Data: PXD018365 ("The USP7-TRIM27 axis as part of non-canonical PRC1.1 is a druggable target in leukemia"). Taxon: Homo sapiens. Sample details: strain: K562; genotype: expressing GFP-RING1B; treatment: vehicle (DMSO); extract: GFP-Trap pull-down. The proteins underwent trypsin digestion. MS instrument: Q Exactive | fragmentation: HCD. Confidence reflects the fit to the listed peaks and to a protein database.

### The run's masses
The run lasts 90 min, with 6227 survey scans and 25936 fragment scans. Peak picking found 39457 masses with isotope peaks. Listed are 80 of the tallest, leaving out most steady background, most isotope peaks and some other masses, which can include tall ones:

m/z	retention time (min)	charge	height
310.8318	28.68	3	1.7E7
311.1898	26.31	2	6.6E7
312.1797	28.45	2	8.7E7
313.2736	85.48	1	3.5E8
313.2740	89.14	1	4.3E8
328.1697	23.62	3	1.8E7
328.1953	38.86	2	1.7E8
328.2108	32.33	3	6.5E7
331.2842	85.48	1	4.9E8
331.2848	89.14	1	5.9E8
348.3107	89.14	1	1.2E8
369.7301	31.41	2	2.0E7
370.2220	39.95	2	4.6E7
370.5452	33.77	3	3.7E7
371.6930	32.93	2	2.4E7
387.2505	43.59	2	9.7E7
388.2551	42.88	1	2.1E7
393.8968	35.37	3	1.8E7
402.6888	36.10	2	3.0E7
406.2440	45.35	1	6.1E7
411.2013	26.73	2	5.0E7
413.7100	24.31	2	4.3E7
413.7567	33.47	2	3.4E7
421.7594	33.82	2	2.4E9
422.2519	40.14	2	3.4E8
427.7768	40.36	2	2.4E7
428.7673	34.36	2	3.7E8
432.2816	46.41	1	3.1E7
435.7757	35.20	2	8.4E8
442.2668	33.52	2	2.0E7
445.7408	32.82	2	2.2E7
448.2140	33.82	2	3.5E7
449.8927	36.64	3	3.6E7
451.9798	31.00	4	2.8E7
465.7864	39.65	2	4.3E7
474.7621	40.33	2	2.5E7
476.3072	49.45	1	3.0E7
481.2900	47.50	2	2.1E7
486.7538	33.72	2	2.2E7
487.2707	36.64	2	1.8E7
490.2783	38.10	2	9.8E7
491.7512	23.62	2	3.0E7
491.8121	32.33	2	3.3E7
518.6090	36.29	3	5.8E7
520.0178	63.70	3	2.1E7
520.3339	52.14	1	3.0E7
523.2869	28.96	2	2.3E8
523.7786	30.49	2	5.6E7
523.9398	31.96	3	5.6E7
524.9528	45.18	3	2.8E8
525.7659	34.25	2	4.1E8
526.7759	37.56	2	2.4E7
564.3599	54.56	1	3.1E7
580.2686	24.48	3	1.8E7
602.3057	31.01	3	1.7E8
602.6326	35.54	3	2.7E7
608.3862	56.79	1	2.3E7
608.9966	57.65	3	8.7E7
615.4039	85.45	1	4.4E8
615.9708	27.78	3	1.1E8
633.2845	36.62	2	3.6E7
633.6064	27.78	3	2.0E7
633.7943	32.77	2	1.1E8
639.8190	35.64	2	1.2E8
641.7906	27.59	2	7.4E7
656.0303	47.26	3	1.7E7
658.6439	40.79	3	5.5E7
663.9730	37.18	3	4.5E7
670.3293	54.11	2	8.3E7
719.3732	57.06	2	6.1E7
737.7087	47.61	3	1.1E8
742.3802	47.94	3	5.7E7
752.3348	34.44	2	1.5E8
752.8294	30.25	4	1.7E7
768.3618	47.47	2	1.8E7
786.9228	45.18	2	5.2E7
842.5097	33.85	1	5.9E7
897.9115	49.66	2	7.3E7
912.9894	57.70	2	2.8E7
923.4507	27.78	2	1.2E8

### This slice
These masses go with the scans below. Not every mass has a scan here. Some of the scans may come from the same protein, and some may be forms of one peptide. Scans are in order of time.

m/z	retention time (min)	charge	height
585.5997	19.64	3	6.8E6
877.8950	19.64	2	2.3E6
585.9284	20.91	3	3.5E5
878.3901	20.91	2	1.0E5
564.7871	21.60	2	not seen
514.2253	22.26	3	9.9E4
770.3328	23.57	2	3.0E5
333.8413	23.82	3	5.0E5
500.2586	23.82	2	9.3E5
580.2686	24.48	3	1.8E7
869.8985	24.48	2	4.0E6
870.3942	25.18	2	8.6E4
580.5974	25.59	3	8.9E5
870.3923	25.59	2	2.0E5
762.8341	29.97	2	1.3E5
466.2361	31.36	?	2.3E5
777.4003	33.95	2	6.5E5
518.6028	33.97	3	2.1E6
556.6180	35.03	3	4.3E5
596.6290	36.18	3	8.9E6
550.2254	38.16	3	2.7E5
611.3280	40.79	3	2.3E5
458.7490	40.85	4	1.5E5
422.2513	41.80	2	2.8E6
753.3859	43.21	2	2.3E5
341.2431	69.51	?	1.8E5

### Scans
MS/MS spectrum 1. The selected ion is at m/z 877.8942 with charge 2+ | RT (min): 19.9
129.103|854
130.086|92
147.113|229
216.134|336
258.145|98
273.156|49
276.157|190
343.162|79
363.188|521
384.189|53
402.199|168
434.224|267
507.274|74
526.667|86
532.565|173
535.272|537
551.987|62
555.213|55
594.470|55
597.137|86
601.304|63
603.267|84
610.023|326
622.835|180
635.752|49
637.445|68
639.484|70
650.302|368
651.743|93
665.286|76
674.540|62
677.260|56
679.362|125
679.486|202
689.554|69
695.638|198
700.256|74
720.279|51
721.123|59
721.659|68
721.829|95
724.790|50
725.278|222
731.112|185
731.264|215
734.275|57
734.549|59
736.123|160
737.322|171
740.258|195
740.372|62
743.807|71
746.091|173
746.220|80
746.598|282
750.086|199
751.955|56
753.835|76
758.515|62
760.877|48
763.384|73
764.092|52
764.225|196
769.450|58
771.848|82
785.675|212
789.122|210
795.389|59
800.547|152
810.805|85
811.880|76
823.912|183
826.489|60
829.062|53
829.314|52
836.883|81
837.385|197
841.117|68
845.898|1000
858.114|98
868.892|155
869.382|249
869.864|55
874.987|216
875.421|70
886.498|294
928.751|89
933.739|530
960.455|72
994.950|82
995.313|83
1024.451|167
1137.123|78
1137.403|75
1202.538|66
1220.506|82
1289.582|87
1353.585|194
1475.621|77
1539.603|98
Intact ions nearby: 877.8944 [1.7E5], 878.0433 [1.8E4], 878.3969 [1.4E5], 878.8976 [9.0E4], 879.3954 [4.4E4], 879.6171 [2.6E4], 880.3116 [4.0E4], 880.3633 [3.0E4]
Matched peaks:
m/z 147.113: y1
m/z 276.157: y2
m/z 363.188: y3
m/z 434.224: y4
m/z 535.272: y5
m/z 650.302: y6
m/z 763.384: y7
m/z 1024.451: y9
m/z 1353.585: y12
m/z 216.134: b2
m/z 273.156: b3
m/z 402.199: b4
m/z 603.267: b6
m/z 1220.506: b11
m/z 129.103: y1-H2O
m/z 130.086: y1-NH3
m/z 258.145: y2-H2O
m/z 384.189: b4-H2O
m/z 845.898: parent-CH4SO++
m/z 868.892: parent-H2O++
m/z 869.382: parent-NH3++
m/z 343.162: internal NLD
Possible sequences:
1. SKGESNQM(+15.99)NLDTASEK: firm
Source protein: E3 ubiquitin-protein ligase RING2 (RNF2, Q99496)

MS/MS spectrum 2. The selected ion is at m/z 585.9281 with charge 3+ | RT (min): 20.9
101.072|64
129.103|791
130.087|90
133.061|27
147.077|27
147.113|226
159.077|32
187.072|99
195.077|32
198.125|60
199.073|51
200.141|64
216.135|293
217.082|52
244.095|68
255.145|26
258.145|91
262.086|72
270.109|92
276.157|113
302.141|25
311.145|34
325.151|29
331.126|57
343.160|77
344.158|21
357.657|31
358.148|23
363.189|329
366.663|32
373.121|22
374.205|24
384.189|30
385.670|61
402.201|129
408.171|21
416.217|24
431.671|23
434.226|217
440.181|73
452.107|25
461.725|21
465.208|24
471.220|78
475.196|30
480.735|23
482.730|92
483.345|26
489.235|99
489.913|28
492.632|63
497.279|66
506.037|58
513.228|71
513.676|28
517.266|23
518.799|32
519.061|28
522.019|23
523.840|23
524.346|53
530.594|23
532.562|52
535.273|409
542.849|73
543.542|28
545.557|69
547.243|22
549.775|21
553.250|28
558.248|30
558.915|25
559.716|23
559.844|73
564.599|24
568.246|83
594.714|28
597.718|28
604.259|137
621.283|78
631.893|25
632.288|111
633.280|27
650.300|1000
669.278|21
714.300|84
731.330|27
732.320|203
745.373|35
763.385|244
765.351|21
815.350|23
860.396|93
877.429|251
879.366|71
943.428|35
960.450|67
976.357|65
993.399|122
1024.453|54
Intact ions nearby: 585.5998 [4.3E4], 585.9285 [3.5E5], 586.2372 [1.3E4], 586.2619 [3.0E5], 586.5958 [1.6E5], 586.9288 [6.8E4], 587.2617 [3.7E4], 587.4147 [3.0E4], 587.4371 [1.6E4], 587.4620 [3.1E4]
Against scan 1, the neutral mass is about 0.99 Da heavier. Shared peaks include that scan's b4, y1, y2, y3, y4, y5, y6 and y7. Shifted by that mass: scan 1's b6 to 604.259.
Matched peaks:
m/z 147.113: y1
m/z 276.157: y2
m/z 363.189: y3
m/z 434.226: y4
m/z 535.273: y5
m/z 650.300: y6
m/z 763.385: y7
m/z 877.429: y8
m/z 216.135: b2
m/z 402.201: b4
m/z 489.235: b5
m/z 604.259: b6
m/z 732.320: b7
m/z 366.663: b7++
m/z 440.181: b8++
m/z 993.399: b9
m/z 129.103: y1-H2O
m/z 130.087: y1-NH3
m/z 258.145: y2-H2O
m/z 416.217: y4-H2O
m/z 517.266: y5-H2O
m/z 632.288: y6-H2O
m/z 633.280: y6-NH3
m/z 745.373: y7-H2O
m/z 860.396: y8-NH3
m/z 568.246: y10-NH3++
m/z 669.278: y12-NH3++
m/z 198.125: b2-H2O
m/z 255.145: b3-H2O
m/z 384.189: b4-H2O
m/z 471.220: b5-H2O
m/z 714.300: b7-H2O
m/z 357.657: b7-H2O++
m/z 358.148: b7-NH3++
m/z 431.671: b8-NH3++
m/z 374.205: a4
m/z 564.599: parent-CH4SO+++
m/z 159.077: internal AS
m/z 187.072: internal GE
m/z 199.073: internal ES-H2O
m/z 217.082: internal ES
m/z 244.095: internal N(+0.98)Q
m/z 262.086: internal M(+15.99)N
m/z 331.126: internal SN(+0.98)Q
m/z 343.160: internal NLD
m/z 101.072: imm Q
Possible sequences:
1. SKGESN(+0.98)QM(+15.99)NLDTASEK: good
Source protein: E3 ubiquitin-protein ligase RING2 (RNF2, Q99496)

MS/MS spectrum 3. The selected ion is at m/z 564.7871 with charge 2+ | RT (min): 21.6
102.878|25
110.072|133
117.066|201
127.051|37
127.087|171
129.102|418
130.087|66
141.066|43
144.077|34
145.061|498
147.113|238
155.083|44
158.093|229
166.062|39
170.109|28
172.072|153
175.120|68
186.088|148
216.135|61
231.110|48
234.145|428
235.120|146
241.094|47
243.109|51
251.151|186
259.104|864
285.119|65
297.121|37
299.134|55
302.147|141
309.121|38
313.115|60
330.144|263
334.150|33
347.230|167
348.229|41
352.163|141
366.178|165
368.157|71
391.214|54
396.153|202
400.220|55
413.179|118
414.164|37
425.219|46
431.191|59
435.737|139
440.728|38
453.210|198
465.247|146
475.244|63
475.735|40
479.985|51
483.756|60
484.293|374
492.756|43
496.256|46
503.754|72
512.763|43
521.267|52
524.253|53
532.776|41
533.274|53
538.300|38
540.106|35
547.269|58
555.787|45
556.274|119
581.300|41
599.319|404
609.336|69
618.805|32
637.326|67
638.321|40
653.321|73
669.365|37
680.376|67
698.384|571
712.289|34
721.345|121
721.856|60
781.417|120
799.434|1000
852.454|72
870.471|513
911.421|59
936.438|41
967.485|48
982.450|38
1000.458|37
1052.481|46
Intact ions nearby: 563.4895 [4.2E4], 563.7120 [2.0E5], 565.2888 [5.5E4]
Matched peaks:
m/z 147.113: y1
m/z 234.145: y2
m/z 347.230: y3
m/z 484.293: y4
m/z 599.319: y5
m/z 698.384: y6
m/z 799.434: y7
m/z 400.220: y7++
m/z 870.471: y8
m/z 435.737: y8++
m/z 492.756: y9++
m/z 521.267: y10++
m/z 145.061: b2
m/z 259.104: b3
m/z 330.144: b4
m/z 431.191: b5
m/z 982.450: b10
m/z 129.102: y1-H2O
m/z 130.087: y1-NH3
m/z 216.135: y2-H2O
m/z 581.300: y5-H2O
m/z 680.376: y6-H2O
m/z 781.417: y7-H2O
m/z 391.214: y7-H2O++
m/z 852.454: y8-H2O
m/z 967.485: y9-NH3
m/z 483.756: y9-H2O++
m/z 512.763: y10-NH3++
m/z 127.051: b2-H2O
m/z 241.094: b3-H2O
m/z 313.115: b4-NH3
m/z 413.179: b5-H2O
m/z 414.164: b5-NH3
m/z 117.066: a2
m/z 231.110: a3
m/z 302.147: a4
m/z 555.787: parent-H2O++
m/z 556.274: parent-NH3++
m/z 144.077: internal GN-CO
m/z 158.093: internal NA-CO
m/z 172.072: internal GN
m/z 186.088: internal NA
m/z 243.109: internal GNA
m/z 251.151: internal HL
m/z 352.163: internal VDH
m/z 366.178: internal DHL
m/z 453.210: internal TVDH
m/z 465.247: internal VDHL
m/z 110.072: imm H
Possible sequences:
1. SGNATVDHLSK: firm
Source protein: E3 ubiquitin-protein ligase RING2 (RNF2, Q99496)

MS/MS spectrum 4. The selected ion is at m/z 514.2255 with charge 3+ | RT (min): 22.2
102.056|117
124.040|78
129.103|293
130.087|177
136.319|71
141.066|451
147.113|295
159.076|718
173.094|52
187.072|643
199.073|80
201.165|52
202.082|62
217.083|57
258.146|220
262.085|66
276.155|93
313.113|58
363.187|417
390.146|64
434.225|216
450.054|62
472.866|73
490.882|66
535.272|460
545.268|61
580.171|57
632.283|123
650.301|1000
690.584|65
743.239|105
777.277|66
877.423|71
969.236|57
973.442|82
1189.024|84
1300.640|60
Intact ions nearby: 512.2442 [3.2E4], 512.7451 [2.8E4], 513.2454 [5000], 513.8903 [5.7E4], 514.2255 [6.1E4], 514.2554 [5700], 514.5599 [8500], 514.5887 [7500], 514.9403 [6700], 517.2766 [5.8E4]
Matched peaks:
m/z 147.113: y1
m/z 276.155: y2
m/z 363.187: y3
m/z 434.225: y4
m/z 535.272: y5
m/z 650.301: y6
m/z 877.423: y8
m/z 187.072: b2
m/z 777.277: b7
m/z 129.103: y1-H2O
m/z 130.087: y1-NH3
m/z 258.146: y2-H2O
m/z 173.094: y3-H2O++
m/z 632.283: y6-H2O
m/z 159.076: a2
m/z 199.073: internal ES-H2O
m/z 202.082: internal SN
m/z 217.083: internal ES
m/z 262.085: internal M(+15.99)N
m/z 390.146: internal NQM(+15.99)
m/z 102.056: imm E
Possible sequences:
1. GESNQM(+15.99)NLDTASEK isolated at M+1: firm
Source protein: E3 ubiquitin-protein ligase RING2 (RNF2, Q99496)

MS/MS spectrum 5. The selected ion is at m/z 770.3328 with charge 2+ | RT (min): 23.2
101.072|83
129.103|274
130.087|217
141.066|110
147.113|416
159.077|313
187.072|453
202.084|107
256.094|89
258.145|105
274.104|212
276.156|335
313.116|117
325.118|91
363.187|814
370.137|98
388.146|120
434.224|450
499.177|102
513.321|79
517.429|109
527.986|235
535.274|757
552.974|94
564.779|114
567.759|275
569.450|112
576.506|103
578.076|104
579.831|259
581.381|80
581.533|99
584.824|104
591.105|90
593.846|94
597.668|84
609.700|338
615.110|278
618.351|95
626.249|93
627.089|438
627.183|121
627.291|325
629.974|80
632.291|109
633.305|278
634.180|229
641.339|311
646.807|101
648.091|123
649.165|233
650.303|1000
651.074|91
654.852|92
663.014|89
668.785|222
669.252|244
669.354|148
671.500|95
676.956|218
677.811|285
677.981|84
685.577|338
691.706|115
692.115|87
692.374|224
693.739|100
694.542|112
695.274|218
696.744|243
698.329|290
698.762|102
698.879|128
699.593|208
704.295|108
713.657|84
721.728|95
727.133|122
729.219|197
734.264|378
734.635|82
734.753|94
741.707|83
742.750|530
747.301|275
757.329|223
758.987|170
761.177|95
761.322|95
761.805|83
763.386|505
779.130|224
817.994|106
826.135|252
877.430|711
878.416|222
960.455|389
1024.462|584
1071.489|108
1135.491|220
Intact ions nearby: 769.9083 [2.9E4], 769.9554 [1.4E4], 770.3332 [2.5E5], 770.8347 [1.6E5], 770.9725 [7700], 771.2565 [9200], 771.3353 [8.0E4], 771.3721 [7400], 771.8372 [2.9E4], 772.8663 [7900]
Compared with scan 1, this peptide measures about 215.12 Da lighter. The peaks in common include that scan's y1, y2, y3, y4, y5, y6, y7 and y9. Moved by the same mass: that scan's b4 to 187.072 (b2 here), b6 to 388.146 (b4 here).
Matched peaks:
m/z 147.113: y1
m/z 276.156: y2
m/z 363.187: y3
m/z 434.224: y4
m/z 535.274: y5
m/z 650.303: y6
m/z 763.386: y7
m/z 877.430: y8
m/z 1024.462: y9
m/z 187.072: b2
m/z 274.104: b3
m/z 388.146: b4
m/z 129.103: y1-H2O
m/z 130.087: y1-NH3
m/z 258.145: y2-H2O
m/z 632.291: y6-H2O
m/z 1135.491: y10-NH3
m/z 567.759: y10-H2O++
m/z 668.785: y12-NH3++
m/z 256.094: b3-H2O
m/z 370.137: b4-H2O
m/z 499.177: b5-NH3
m/z 159.077: a2
m/z 761.322: parent-H2O++
m/z 101.072: imm Q
Possible sequences:
1. GESNQM(+15.99)NLDTASEK: firm
Source protein: E3 ubiquitin-protein ligase RING2 (RNF2, Q99496)

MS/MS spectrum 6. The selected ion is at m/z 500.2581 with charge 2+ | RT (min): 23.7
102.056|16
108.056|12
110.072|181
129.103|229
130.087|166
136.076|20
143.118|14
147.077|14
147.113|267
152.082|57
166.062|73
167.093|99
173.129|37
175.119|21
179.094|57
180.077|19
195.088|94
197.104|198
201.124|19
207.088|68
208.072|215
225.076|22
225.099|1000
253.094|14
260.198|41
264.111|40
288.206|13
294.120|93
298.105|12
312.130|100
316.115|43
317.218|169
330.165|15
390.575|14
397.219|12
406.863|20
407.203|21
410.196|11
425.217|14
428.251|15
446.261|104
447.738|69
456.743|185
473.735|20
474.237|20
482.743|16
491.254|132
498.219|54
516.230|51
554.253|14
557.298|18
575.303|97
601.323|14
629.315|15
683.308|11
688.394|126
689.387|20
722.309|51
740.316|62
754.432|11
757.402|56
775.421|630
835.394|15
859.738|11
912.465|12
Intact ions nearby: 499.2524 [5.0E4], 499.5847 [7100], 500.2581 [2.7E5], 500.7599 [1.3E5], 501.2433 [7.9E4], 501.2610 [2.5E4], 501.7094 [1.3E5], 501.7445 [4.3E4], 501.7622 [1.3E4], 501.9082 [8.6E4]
Matched peaks:
m/z 147.113: y1
m/z 260.198: y2
m/z 317.218: y3
m/z 446.261: y4
m/z 575.303: y5
m/z 688.394: y6
m/z 775.421: y7
m/z 456.743: y8++
m/z 225.099: b2
m/z 312.130: b3
m/z 425.217: b4
m/z 554.253: b5
m/z 683.308: b6
m/z 740.316: b7
m/z 129.103: y1-H2O
m/z 130.087: y1-NH3
m/z 428.251: y4-H2O
m/z 557.298: y5-H2O
m/z 757.402: y7-H2O
m/z 447.738: y8-H2O++
m/z 207.088: b2-H2O
m/z 294.120: b3-H2O
m/z 407.203: b4-H2O
m/z 722.309: b7-H2O
m/z 835.394: b8-H2O
m/z 197.104: a2
m/z 397.219: a4
m/z 491.254: parent-H2O++
m/z 173.129: internal SI-CO
m/z 201.124: internal SI
m/z 298.105: internal EEG-H2O
m/z 316.115: internal EEG
m/z 330.165: internal SIE
m/z 102.056: imm E
m/z 110.072: imm H
Possible sequences:
1. SHSIEEGLK: firm
Source protein: E3 ubiquitin-protein ligase RING2 (RNF2, Q99496)

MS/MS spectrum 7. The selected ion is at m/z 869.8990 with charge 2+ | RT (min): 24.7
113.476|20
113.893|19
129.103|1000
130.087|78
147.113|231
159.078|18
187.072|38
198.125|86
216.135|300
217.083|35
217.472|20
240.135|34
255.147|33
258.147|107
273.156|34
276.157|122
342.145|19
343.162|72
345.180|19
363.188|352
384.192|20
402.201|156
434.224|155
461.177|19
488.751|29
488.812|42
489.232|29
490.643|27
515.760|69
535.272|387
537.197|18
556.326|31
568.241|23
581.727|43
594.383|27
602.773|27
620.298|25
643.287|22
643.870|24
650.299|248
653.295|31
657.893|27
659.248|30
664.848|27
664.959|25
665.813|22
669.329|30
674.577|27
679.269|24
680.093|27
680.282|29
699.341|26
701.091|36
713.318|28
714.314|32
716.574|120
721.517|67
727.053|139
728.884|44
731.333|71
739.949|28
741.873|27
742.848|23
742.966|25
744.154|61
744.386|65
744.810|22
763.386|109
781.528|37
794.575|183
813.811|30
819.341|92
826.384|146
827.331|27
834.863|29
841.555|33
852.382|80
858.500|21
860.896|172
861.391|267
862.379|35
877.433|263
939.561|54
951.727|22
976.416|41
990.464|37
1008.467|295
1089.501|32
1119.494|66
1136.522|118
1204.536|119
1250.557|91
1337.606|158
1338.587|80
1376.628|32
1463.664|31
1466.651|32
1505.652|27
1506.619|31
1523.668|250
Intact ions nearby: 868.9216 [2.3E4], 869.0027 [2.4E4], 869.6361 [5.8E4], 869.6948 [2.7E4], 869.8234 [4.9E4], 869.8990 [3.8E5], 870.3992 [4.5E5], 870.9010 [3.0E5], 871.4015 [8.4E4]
Relative to scan 1, this peptide measures about 15.99 Da lighter. The peaks in common include that scan's b4, y1, y2, y3, y4, y5, y6 and y7. Shifted by that mass: that scan's b11 to 1204.536, y9 to 1008.467, y12 to 1337.606.
Matched peaks:
m/z 147.113: y1
m/z 276.157: y2
m/z 363.188: y3
m/z 434.224: y4
m/z 535.272: y5
m/z 650.299: y6
m/z 763.386: y7
m/z 877.433: y8
m/z 1008.467: y9
m/z 1136.522: y10
m/z 1250.557: y11
m/z 1337.606: y12
m/z 1466.651: y13
m/z 1523.668: y14
m/z 826.384: y15++
m/z 216.135: b2
m/z 273.156: b3
m/z 402.201: b4
m/z 489.232: b5
m/z 731.333: b7
m/z 862.379: b8
m/z 976.416: b9
m/z 1089.501: b10
m/z 1204.536: b11
m/z 602.773: b11++
m/z 653.295: b12++
m/z 1376.628: b13
m/z 1463.664: b14
m/z 129.103: y1-H2O
m/z 130.087: y1-NH3
m/z 258.147: y2-H2O
m/z 345.180: y3-H2O
m/z 990.464: y9-H2O
m/z 1119.494: y10-NH3
m/z 1505.652: y14-H2O
m/z 1506.619: y14-NH3
m/z 198.125: b2-H2O
m/z 255.147: b3-H2O
m/z 384.192: b4-H2O
m/z 713.318: b7-H2O
m/z 714.314: b7-NH3
m/z 860.896: parent-H2O++
m/z 861.391: parent-NH3++
m/z 159.078: internal AS
m/z 187.072: internal GE
m/z 217.083: internal ES
m/z 343.162: internal NLD
Possible sequences:
1. SKGESNQMNLDTASEK: firm
Source protein: E3 ubiquitin-protein ligase RING2 (RNF2, Q99496)

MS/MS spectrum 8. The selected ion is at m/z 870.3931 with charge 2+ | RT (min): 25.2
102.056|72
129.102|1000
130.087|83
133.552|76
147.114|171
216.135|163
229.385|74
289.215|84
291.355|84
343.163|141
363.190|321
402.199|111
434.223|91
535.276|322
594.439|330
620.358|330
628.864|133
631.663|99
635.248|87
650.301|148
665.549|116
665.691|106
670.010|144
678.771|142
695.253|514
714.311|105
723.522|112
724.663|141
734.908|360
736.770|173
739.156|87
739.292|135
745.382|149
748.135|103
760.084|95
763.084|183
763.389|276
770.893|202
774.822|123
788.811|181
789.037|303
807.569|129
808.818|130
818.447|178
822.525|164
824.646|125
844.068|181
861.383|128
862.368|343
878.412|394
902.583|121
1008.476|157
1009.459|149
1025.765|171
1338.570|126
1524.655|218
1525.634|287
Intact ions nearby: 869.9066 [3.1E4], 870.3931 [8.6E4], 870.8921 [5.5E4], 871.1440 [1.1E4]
Relative to scan 7, this peptide measures about 0.99 Da heavier. The peaks in common include scan 7's b4, b8, y1, y3, y4, y5, y6 and y7. Shifted by that mass: scan 7's y8 to 878.412, y9 to 1009.459, y12 to 1338.570, y14 to 1524.655.
Matched peaks:
m/z 147.114: y1
m/z 363.190: y3
m/z 434.223: y4
m/z 535.276: y5
m/z 650.301: y6
m/z 763.389: y7
m/z 878.412: y8
m/z 1009.459: y9
m/z 1338.570: y12
m/z 1524.655: y14
m/z 216.135: b2
m/z 402.199: b4
m/z 862.368: b8
m/z 129.102: y1-H2O
m/z 130.087: y1-NH3
m/z 745.382: y7-H2O
m/z 714.311: b7-NH3
m/z 861.383: parent-H2O++
m/z 102.056: imm E
Possible sequences:
1. SKGESNQMN(+0.98)LDTASEK: firm
Source protein: E3 ubiquitin-protein ligase RING2 (RNF2, Q99496)

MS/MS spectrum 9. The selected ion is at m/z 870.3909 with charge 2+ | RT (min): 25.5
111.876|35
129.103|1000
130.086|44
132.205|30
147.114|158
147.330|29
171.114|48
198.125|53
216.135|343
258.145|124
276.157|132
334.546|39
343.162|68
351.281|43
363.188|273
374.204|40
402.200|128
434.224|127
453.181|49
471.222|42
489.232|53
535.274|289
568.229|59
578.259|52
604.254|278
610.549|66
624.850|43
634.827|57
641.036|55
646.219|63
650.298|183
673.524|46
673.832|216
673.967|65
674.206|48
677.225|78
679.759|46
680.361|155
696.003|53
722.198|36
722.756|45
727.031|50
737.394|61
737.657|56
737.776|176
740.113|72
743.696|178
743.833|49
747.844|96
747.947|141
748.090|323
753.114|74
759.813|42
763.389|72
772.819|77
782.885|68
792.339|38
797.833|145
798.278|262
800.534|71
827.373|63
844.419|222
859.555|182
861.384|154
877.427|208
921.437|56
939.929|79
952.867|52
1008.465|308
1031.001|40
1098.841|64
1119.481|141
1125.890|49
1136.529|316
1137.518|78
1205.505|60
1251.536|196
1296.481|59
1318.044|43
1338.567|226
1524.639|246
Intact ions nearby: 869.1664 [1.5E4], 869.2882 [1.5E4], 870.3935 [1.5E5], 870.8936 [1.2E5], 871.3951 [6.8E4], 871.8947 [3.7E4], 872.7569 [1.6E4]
Same precursor as scan 8 and at about the same time. A modification may sit on another residue here, which would move the fragments between the two sites. Shared peaks include scan 8's y1, y3, y4, y5, y6, y7, y12 and y14.
Matched peaks:
m/z 147.114: y1
m/z 276.157: y2
m/z 363.188: y3
m/z 434.224: y4
m/z 535.274: y5
m/z 650.298: y6
m/z 763.389: y7
m/z 877.427: y8
m/z 1008.465: y9
m/z 1136.529: y10
m/z 1251.536: y11
m/z 1338.567: y12
m/z 1524.639: y14
m/z 216.135: b2
m/z 402.200: b4
m/z 489.232: b5
m/z 604.254: b6
m/z 1205.505: b11
m/z 129.103: y1-H2O
m/z 130.086: y1-NH3
m/z 258.145: y2-H2O
m/z 1119.481: y10-NH3
m/z 198.125: b2-H2O
m/z 471.222: b5-H2O
m/z 374.204: a4
m/z 861.384: parent-H2O++
m/z 343.162: internal NLD
Possible sequences:
1. SKGESN(+0.98)QMNLDTASEK: firm
Source protein: E3 ubiquitin-protein ligase RING2 (RNF2, Q99496)

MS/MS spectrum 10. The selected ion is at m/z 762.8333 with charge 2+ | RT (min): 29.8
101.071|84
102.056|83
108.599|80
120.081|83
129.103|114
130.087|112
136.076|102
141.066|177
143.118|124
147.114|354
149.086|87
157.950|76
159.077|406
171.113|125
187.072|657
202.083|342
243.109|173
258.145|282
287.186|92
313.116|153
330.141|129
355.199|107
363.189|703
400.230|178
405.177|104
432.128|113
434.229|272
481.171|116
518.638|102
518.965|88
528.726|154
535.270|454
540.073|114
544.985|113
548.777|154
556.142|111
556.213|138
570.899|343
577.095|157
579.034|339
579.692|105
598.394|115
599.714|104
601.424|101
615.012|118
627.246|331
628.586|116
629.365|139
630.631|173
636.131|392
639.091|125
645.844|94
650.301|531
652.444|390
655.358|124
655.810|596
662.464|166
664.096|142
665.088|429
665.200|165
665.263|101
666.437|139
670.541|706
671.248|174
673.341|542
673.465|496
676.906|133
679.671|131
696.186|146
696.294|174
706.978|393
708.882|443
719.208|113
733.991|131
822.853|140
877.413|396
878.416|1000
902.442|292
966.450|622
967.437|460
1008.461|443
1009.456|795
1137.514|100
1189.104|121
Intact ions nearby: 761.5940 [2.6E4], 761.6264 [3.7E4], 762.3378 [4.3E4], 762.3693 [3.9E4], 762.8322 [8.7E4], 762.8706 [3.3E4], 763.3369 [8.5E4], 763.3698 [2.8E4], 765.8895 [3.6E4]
Compared with scan 9, the neutral mass is about 215.12 Da lighter. Shared peaks include that scan's y1, y3, y4, y5 and y6.
Matched peaks:
m/z 147.114: y1
m/z 363.189: y3
m/z 434.229: y4
m/z 535.270: y5
m/z 650.301: y6
m/z 878.416: y8
m/z 1009.456: y9
m/z 1137.514: y10
m/z 187.072: b2
m/z 129.103: y1-H2O
m/z 130.087: y1-NH3
m/z 258.145: y2-H2O
m/z 159.077: a2
m/z 330.141: internal SNQ
m/z 101.071: imm Q
m/z 102.056: imm E
Possible sequences:
1. GESNQMN(+0.98)LDTASEK: good
Source protein: E3 ubiquitin-protein ligase RING2 (RNF2, Q99496)

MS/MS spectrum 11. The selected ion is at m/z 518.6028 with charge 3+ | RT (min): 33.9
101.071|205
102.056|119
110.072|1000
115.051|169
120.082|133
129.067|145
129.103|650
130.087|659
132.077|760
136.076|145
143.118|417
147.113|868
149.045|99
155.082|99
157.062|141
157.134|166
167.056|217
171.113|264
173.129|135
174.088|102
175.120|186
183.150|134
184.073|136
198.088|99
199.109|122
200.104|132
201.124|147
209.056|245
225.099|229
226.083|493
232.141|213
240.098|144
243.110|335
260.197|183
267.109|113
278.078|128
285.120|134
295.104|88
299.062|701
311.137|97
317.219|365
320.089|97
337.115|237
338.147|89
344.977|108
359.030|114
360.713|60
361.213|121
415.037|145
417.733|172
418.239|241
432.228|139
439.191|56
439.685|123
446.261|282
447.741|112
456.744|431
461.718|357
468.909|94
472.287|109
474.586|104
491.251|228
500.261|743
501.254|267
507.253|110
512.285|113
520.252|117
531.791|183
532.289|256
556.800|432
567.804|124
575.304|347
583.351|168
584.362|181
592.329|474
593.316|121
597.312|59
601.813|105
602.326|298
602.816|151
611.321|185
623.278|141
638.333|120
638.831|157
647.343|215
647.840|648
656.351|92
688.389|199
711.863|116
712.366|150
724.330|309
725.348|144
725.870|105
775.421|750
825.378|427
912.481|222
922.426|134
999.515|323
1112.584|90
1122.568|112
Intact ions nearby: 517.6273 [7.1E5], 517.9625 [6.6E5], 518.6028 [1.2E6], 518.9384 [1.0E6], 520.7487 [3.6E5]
Against scan 6, the neutral mass is about 554.28 Da heavier. The peaks in common include scan 6's y1, y2, y3, y4, y5, y6, y7 and y8++.
Matched peaks:
m/z 147.113: y1
m/z 260.197: y2
m/z 317.219: y3
m/z 446.261: y4
m/z 575.304: y5
m/z 688.389: y6
m/z 775.421: y7
m/z 912.481: y8
m/z 456.744: y8++
m/z 999.515: y9
m/z 500.261: y9++
m/z 556.800: y10++
m/z 656.351: y12++
m/z 243.110: b2
m/z 129.103: y1-H2O
m/z 130.087: y1-NH3
m/z 447.741: y8-H2O++
m/z 491.251: y9-H2O++
m/z 647.343: y12-H2O++
m/z 647.840: y12-NH3++
m/z 711.863: y13-NH3++
m/z 225.099: b2-H2O
m/z 226.083: b2-NH3
m/z 143.118: internal GL-CO
m/z 171.113: internal GL
m/z 173.129: internal LS-CO
m/z 200.104: internal QA
m/z 201.124: internal LS
m/z 101.071: imm Q
m/z 102.056: imm E
m/z 110.072: imm H
m/z 712.366: y13-NH3++ isotope
Possible sequences:
1. NQQALSHSIEEGLK: firm
Source protein: E3 ubiquitin-protein ligase RING2 (RNF2, Q99496)

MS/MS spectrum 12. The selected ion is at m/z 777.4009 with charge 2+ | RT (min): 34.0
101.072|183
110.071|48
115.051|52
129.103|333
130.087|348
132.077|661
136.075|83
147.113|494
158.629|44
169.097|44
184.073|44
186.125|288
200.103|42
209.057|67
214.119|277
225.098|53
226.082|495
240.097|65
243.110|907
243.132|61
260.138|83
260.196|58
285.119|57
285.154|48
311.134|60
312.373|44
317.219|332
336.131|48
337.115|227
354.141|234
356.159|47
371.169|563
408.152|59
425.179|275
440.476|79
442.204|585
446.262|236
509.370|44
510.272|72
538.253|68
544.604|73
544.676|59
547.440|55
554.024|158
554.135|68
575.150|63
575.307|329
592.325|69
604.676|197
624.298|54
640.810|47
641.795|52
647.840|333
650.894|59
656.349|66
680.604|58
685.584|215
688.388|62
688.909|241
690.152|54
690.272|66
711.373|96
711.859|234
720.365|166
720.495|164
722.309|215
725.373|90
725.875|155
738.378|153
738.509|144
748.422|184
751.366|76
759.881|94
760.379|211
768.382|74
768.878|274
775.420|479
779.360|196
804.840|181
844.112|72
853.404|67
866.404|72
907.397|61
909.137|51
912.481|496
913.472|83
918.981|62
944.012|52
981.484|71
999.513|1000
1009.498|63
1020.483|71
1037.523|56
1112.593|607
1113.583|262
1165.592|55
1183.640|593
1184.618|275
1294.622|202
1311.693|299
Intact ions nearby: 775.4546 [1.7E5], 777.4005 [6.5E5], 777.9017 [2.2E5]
The same neutral mass as scan 11, at another charge and at about the same time. Recurring here: that scan's y3, y4, y5, y6, y7, y8, y9 and y12++.
Matched peaks:
m/z 147.113: y1
m/z 260.196: y2
m/z 317.219: y3
m/z 446.262: y4
m/z 575.307: y5
m/z 688.388: y6
m/z 775.420: y7
m/z 912.481: y8
m/z 999.513: y9
m/z 1112.593: y10
m/z 1183.640: y11
m/z 592.325: y11++
m/z 1311.693: y12
m/z 656.349: y12++
m/z 243.110: b2
m/z 371.169: b3
m/z 442.204: b4
m/z 866.404: b8
m/z 1294.622: b12
m/z 129.103: y1-H2O
m/z 130.087: y1-NH3
m/z 647.840: y12-NH3++
m/z 711.373: y13-H2O++
m/z 711.859: y13-NH3++
m/z 225.098: b2-H2O
m/z 226.082: b2-NH3
m/z 354.141: b3-NH3
m/z 425.179: b4-NH3
m/z 768.878: parent-NH3++
m/z 200.103: internal QA
m/z 243.132: internal IE
m/z 101.072: imm Q
m/z 110.071: imm H
Possible sequences:
1. NQQALSHSIEEGLK: firm
Source protein: E3 ubiquitin-protein ligase RING2 (RNF2, Q99496)

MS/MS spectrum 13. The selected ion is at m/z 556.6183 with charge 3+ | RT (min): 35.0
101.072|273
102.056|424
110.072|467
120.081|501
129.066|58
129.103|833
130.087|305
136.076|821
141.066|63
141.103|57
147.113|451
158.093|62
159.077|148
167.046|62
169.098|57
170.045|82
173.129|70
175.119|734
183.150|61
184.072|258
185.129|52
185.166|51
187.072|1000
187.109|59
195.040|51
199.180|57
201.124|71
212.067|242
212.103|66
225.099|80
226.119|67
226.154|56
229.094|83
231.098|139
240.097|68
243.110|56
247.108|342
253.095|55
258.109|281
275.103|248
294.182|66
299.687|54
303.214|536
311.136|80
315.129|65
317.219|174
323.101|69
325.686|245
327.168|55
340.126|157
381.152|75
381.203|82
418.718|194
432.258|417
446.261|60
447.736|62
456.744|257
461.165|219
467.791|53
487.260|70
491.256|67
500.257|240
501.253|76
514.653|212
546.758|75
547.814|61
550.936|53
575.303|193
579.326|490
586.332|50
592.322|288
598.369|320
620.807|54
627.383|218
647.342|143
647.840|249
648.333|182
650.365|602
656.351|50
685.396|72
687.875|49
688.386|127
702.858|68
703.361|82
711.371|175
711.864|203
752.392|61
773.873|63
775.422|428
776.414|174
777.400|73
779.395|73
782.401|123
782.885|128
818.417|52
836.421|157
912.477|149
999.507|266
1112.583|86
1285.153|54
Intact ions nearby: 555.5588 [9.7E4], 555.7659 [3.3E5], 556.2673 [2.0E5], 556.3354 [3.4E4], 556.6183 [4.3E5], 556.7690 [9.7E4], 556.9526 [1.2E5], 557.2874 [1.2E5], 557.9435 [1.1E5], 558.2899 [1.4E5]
Against scan 12, this peptide measures about 114.05 Da heavier. The peaks in common include scan 12's y5, y6, y7, y8, y9, y10, y11++ and y12++.
Matched peaks:
m/z 147.113: y1
m/z 317.219: y3
m/z 446.261: y4
m/z 575.303: y5
m/z 688.386: y6
m/z 775.422: y7
m/z 912.477: y8
m/z 456.744: y8++
m/z 999.507: y9
m/z 500.257: y9++
m/z 1112.583: y10
m/z 592.322: y11++
m/z 656.351: y12++
m/z 777.400: y14++
m/z 229.094: b2
m/z 129.103: y1-H2O
m/z 130.087: y1-NH3
m/z 447.736: y8-H2O++
m/z 491.256: y9-H2O++
m/z 647.342: y12-H2O++
m/z 647.840: y12-NH3++
m/z 711.371: y13-H2O++
m/z 711.864: y13-NH3++
m/z 212.067: b2-NH3
m/z 340.126: b3-NH3
m/z 550.936: parent-NH3+++
m/z 101.072: imm Q
m/z 102.056: imm E
m/z 110.072: imm H
Possible sequences:
1. NNQQALSHSIEEGLK: firm
Source protein: E3 ubiquitin-protein ligase RING2 (RNF2, Q99496)

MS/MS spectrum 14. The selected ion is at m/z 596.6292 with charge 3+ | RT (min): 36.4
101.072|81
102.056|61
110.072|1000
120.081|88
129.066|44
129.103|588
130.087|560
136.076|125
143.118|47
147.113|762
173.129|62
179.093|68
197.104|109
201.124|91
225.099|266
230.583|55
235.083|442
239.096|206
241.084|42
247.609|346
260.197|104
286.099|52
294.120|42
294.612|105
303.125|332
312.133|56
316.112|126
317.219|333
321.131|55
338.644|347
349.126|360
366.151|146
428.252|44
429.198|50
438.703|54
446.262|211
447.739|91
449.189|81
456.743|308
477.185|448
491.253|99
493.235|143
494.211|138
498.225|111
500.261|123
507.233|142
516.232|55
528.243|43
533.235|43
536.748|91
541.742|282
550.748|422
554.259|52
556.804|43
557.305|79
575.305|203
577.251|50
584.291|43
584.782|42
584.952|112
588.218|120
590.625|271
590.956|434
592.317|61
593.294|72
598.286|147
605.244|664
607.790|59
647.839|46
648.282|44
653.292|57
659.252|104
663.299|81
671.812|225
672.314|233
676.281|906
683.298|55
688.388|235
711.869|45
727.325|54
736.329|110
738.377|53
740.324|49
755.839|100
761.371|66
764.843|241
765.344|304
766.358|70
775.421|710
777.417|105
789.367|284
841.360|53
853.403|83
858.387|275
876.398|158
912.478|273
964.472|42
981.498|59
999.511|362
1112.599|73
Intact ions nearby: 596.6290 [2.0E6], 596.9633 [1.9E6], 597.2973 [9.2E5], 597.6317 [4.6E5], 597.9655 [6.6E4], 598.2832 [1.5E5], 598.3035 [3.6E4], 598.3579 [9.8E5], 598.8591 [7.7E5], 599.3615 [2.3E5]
Compared with scan 13, the neutral mass is about 120.03 Da heavier. The peaks in common include scan 13's y6, y7, y8, y8++, y9, y9++, y10 and y11++.
Matched peaks:
m/z 147.113: y1
m/z 260.197: y2
m/z 317.219: y3
m/z 446.262: y4
m/z 575.305: y5
m/z 688.388: y6
m/z 775.421: y7
m/z 912.478: y8
m/z 456.743: y8++
m/z 999.511: y9
m/z 500.261: y9++
m/z 1112.599: y10
m/z 556.804: y10++
m/z 592.317: y11++
m/z 647.839: y12++
m/z 711.869: y13++
m/z 366.151: b3
m/z 494.211: b4
m/z 247.609: b4++
m/z 605.244: b5
m/z 303.125: b5++
m/z 676.281: b6
m/z 338.644: b6++
m/z 789.367: b7
m/z 876.398: b8
m/z 438.703: b8++
m/z 507.233: b9++
m/z 550.748: b10++
m/z 671.812: b12++
m/z 736.329: b13++
m/z 764.843: b14++
m/z 129.103: y1-H2O
m/z 130.087: y1-NH3
m/z 428.252: y4-H2O
m/z 447.739: y8-H2O++
m/z 981.498: y9-H2O
m/z 491.253: y9-H2O++
m/z 235.083: b2-NH3
m/z 349.126: b3-NH3
m/z 477.185: b4-NH3
m/z 239.096: b4-NH3++
m/z 588.218: b5-NH3
m/z 294.120: b5-H2O++
m/z 294.612: b5-NH3++
m/z 659.252: b6-NH3
m/z 858.387: b8-H2O
m/z 498.225: b9-H2O++
m/z 541.742: b10-H2O++
m/z 598.286: b11-H2O++
m/z 663.299: b12-NH3++
m/z 727.325: b13-H2O++
m/z 755.839: b14-H2O++
m/z 577.251: a5
m/z 648.282: a6
m/z 761.371: a7
m/z 590.625: parent-H2O+++
m/z 590.956: parent-NH3+++
m/z 173.129: internal LS-CO
m/z 197.104: internal SH-CO
m/z 201.124: internal LS
m/z 225.099: internal SH
m/z 312.133: internal SHS
m/z 316.112: internal EEG
m/z 429.198: internal IEEG
m/z 101.072: imm Q
m/z 102.056: imm E
m/z 110.072: imm H
m/z 672.314: b12++ isotope
m/z 765.344: b14++ isotope
Possible sequences:
1. HNNQQ(-17.03)ALSHSIEEGLK: fair
2. HN(-17.03)NQQALSHSIEEGLK: speculative
The doubt is over which residue is modified.
Source protein: E3 ubiquitin-protein ligase RING2 (RNF2, Q99496)

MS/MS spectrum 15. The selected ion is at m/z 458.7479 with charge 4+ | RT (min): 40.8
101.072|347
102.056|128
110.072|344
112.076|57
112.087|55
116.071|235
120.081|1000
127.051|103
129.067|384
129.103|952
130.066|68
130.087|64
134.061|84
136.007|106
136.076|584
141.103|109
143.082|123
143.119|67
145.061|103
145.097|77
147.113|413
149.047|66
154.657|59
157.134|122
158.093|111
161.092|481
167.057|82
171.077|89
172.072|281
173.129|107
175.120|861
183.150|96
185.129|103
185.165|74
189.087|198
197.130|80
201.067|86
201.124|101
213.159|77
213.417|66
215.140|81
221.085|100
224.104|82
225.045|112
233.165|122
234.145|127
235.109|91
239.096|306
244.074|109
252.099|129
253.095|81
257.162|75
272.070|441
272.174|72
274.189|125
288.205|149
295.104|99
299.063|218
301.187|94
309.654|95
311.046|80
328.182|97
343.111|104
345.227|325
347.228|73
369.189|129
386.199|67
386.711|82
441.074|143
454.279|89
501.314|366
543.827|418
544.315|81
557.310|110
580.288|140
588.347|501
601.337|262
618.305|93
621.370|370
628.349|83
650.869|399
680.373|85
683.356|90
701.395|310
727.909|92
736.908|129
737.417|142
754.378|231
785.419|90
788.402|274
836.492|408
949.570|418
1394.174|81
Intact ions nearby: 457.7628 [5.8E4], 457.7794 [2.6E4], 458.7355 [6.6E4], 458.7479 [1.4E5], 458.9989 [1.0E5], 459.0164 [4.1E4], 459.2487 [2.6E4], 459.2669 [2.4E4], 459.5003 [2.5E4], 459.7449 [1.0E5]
Matched peaks:
m/z 175.120: y1
m/z 274.189: y2
m/z 345.227: y3
m/z 621.370: y5
m/z 836.492: y7
m/z 949.570: y8
m/z 543.827: y9++
m/z 601.337: y10++
m/z 650.869: y11++
m/z 701.395: y12++
m/z 736.908: y13++
m/z 189.087: b2
m/z 158.093: y1-NH3
m/z 257.162: y2-NH3
m/z 727.909: y13-H2O++
m/z 785.419: y14-NH3++
m/z 171.077: b2-H2O
m/z 161.092: a2
m/z 110.072: imm H
m/z 112.087: imm R-NH3
m/z 136.076: imm Y
Possible sequences:
1. TSGNATVDHLSKYLAVR: firm
Source protein: E3 ubiquitin-protein ligase RING2 (RNF2, Q99496)

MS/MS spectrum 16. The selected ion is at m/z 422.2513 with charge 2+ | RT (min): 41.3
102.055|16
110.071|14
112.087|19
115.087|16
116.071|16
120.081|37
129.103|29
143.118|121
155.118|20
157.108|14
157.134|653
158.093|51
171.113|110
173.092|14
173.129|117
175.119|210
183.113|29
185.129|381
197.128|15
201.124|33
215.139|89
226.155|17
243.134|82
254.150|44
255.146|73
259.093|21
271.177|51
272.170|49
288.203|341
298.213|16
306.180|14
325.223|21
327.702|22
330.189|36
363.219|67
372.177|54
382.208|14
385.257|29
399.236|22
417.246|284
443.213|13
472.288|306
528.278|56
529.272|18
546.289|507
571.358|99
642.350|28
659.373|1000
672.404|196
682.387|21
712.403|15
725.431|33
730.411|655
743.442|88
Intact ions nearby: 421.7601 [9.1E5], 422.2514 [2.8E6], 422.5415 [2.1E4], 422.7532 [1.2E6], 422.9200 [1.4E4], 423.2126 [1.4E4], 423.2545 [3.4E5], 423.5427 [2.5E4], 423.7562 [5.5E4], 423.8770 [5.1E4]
Matched peaks:
m/z 175.119: y1
m/z 288.203: y2
m/z 417.246: y3
m/z 546.289: y4
m/z 659.373: y5
m/z 330.189: y5++
m/z 730.411: y6
m/z 185.129: b2
m/z 298.213: b3
m/z 157.108: y1-H2O
m/z 158.093: y1-NH3
m/z 271.177: y2-NH3
m/z 399.236: y3-H2O
m/z 528.278: y4-H2O
m/z 642.350: y5-NH3
m/z 712.403: y6-H2O
m/z 157.134: a2
m/z 215.139: internal LE-CO
m/z 243.134: internal LE
m/z 259.093: internal EE
m/z 372.177: internal LEE
m/z 443.213: internal ALEE
m/z 102.055: imm E
m/z 112.087: imm R-NH3
Possible sequences:
1. LALEELR: firm
Source protein: E3 ubiquitin-protein ligase RING2 (RNF2, Q99496) (or a close relative)

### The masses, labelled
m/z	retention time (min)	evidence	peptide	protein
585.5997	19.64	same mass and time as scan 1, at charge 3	SKGESNQM(+15.99)NLDTASEK	RNF2
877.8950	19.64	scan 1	SKGESNQM(+15.99)NLDTASEK	RNF2
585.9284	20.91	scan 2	SKGESN(+0.98)QM(+15.99)NLDTASEK	RNF2
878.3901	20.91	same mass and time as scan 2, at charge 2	SKGESN(+0.98)QM(+15.99)NLDTASEK	RNF2
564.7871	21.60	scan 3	SGNATVDHLSK	RNF2
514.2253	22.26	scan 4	GESNQM(+15.99)NLDTASEK isolated at M+1	RNF2
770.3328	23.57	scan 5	GESNQM(+15.99)NLDTASEK	RNF2
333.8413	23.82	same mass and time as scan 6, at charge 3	SHSIEEGLK	RNF2
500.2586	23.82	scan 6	SHSIEEGLK	RNF2
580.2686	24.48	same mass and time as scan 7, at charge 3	SKGESNQMNLDTASEK	RNF2
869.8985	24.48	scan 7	SKGESNQMNLDTASEK	RNF2
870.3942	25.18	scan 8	SKGESNQMN(+0.98)LDTASEK	RNF2
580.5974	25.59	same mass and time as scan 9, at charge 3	SKGESN(+0.98)QMNLDTASEK	RNF2
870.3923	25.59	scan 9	SKGESN(+0.98)QMNLDTASEK	RNF2
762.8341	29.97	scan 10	GESNQMN(+0.98)LDTASEK	RNF2
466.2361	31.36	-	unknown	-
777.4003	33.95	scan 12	NQQALSHSIEEGLK	RNF2
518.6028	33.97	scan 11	NQQALSHSIEEGLK	RNF2
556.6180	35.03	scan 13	NNQQALSHSIEEGLK	RNF2
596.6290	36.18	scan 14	HNNQQ(-17.03)ALSHSIEEGLK (site uncertain)	RNF2
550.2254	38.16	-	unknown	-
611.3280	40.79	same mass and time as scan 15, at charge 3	TSGNATVDHLSKYLAVR	RNF2
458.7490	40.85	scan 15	TSGNATVDHLSKYLAVR	RNF2
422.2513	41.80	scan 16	LALEELR	RNF2 (or a close relative)
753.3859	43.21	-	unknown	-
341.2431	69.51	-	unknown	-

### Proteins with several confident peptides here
- Scans 1, 2, 3, 4, 5, 6, 7, 8, 9, 10, 11, 12, 13, 14, 15 and 16: 9 peptides of E3 ubiquitin-protein ligase RING2 (RNF2, Q99496). These scans cover residues 134-149 and 250-289 of its 336 residues. 1 of the peptides could also come from a close relative.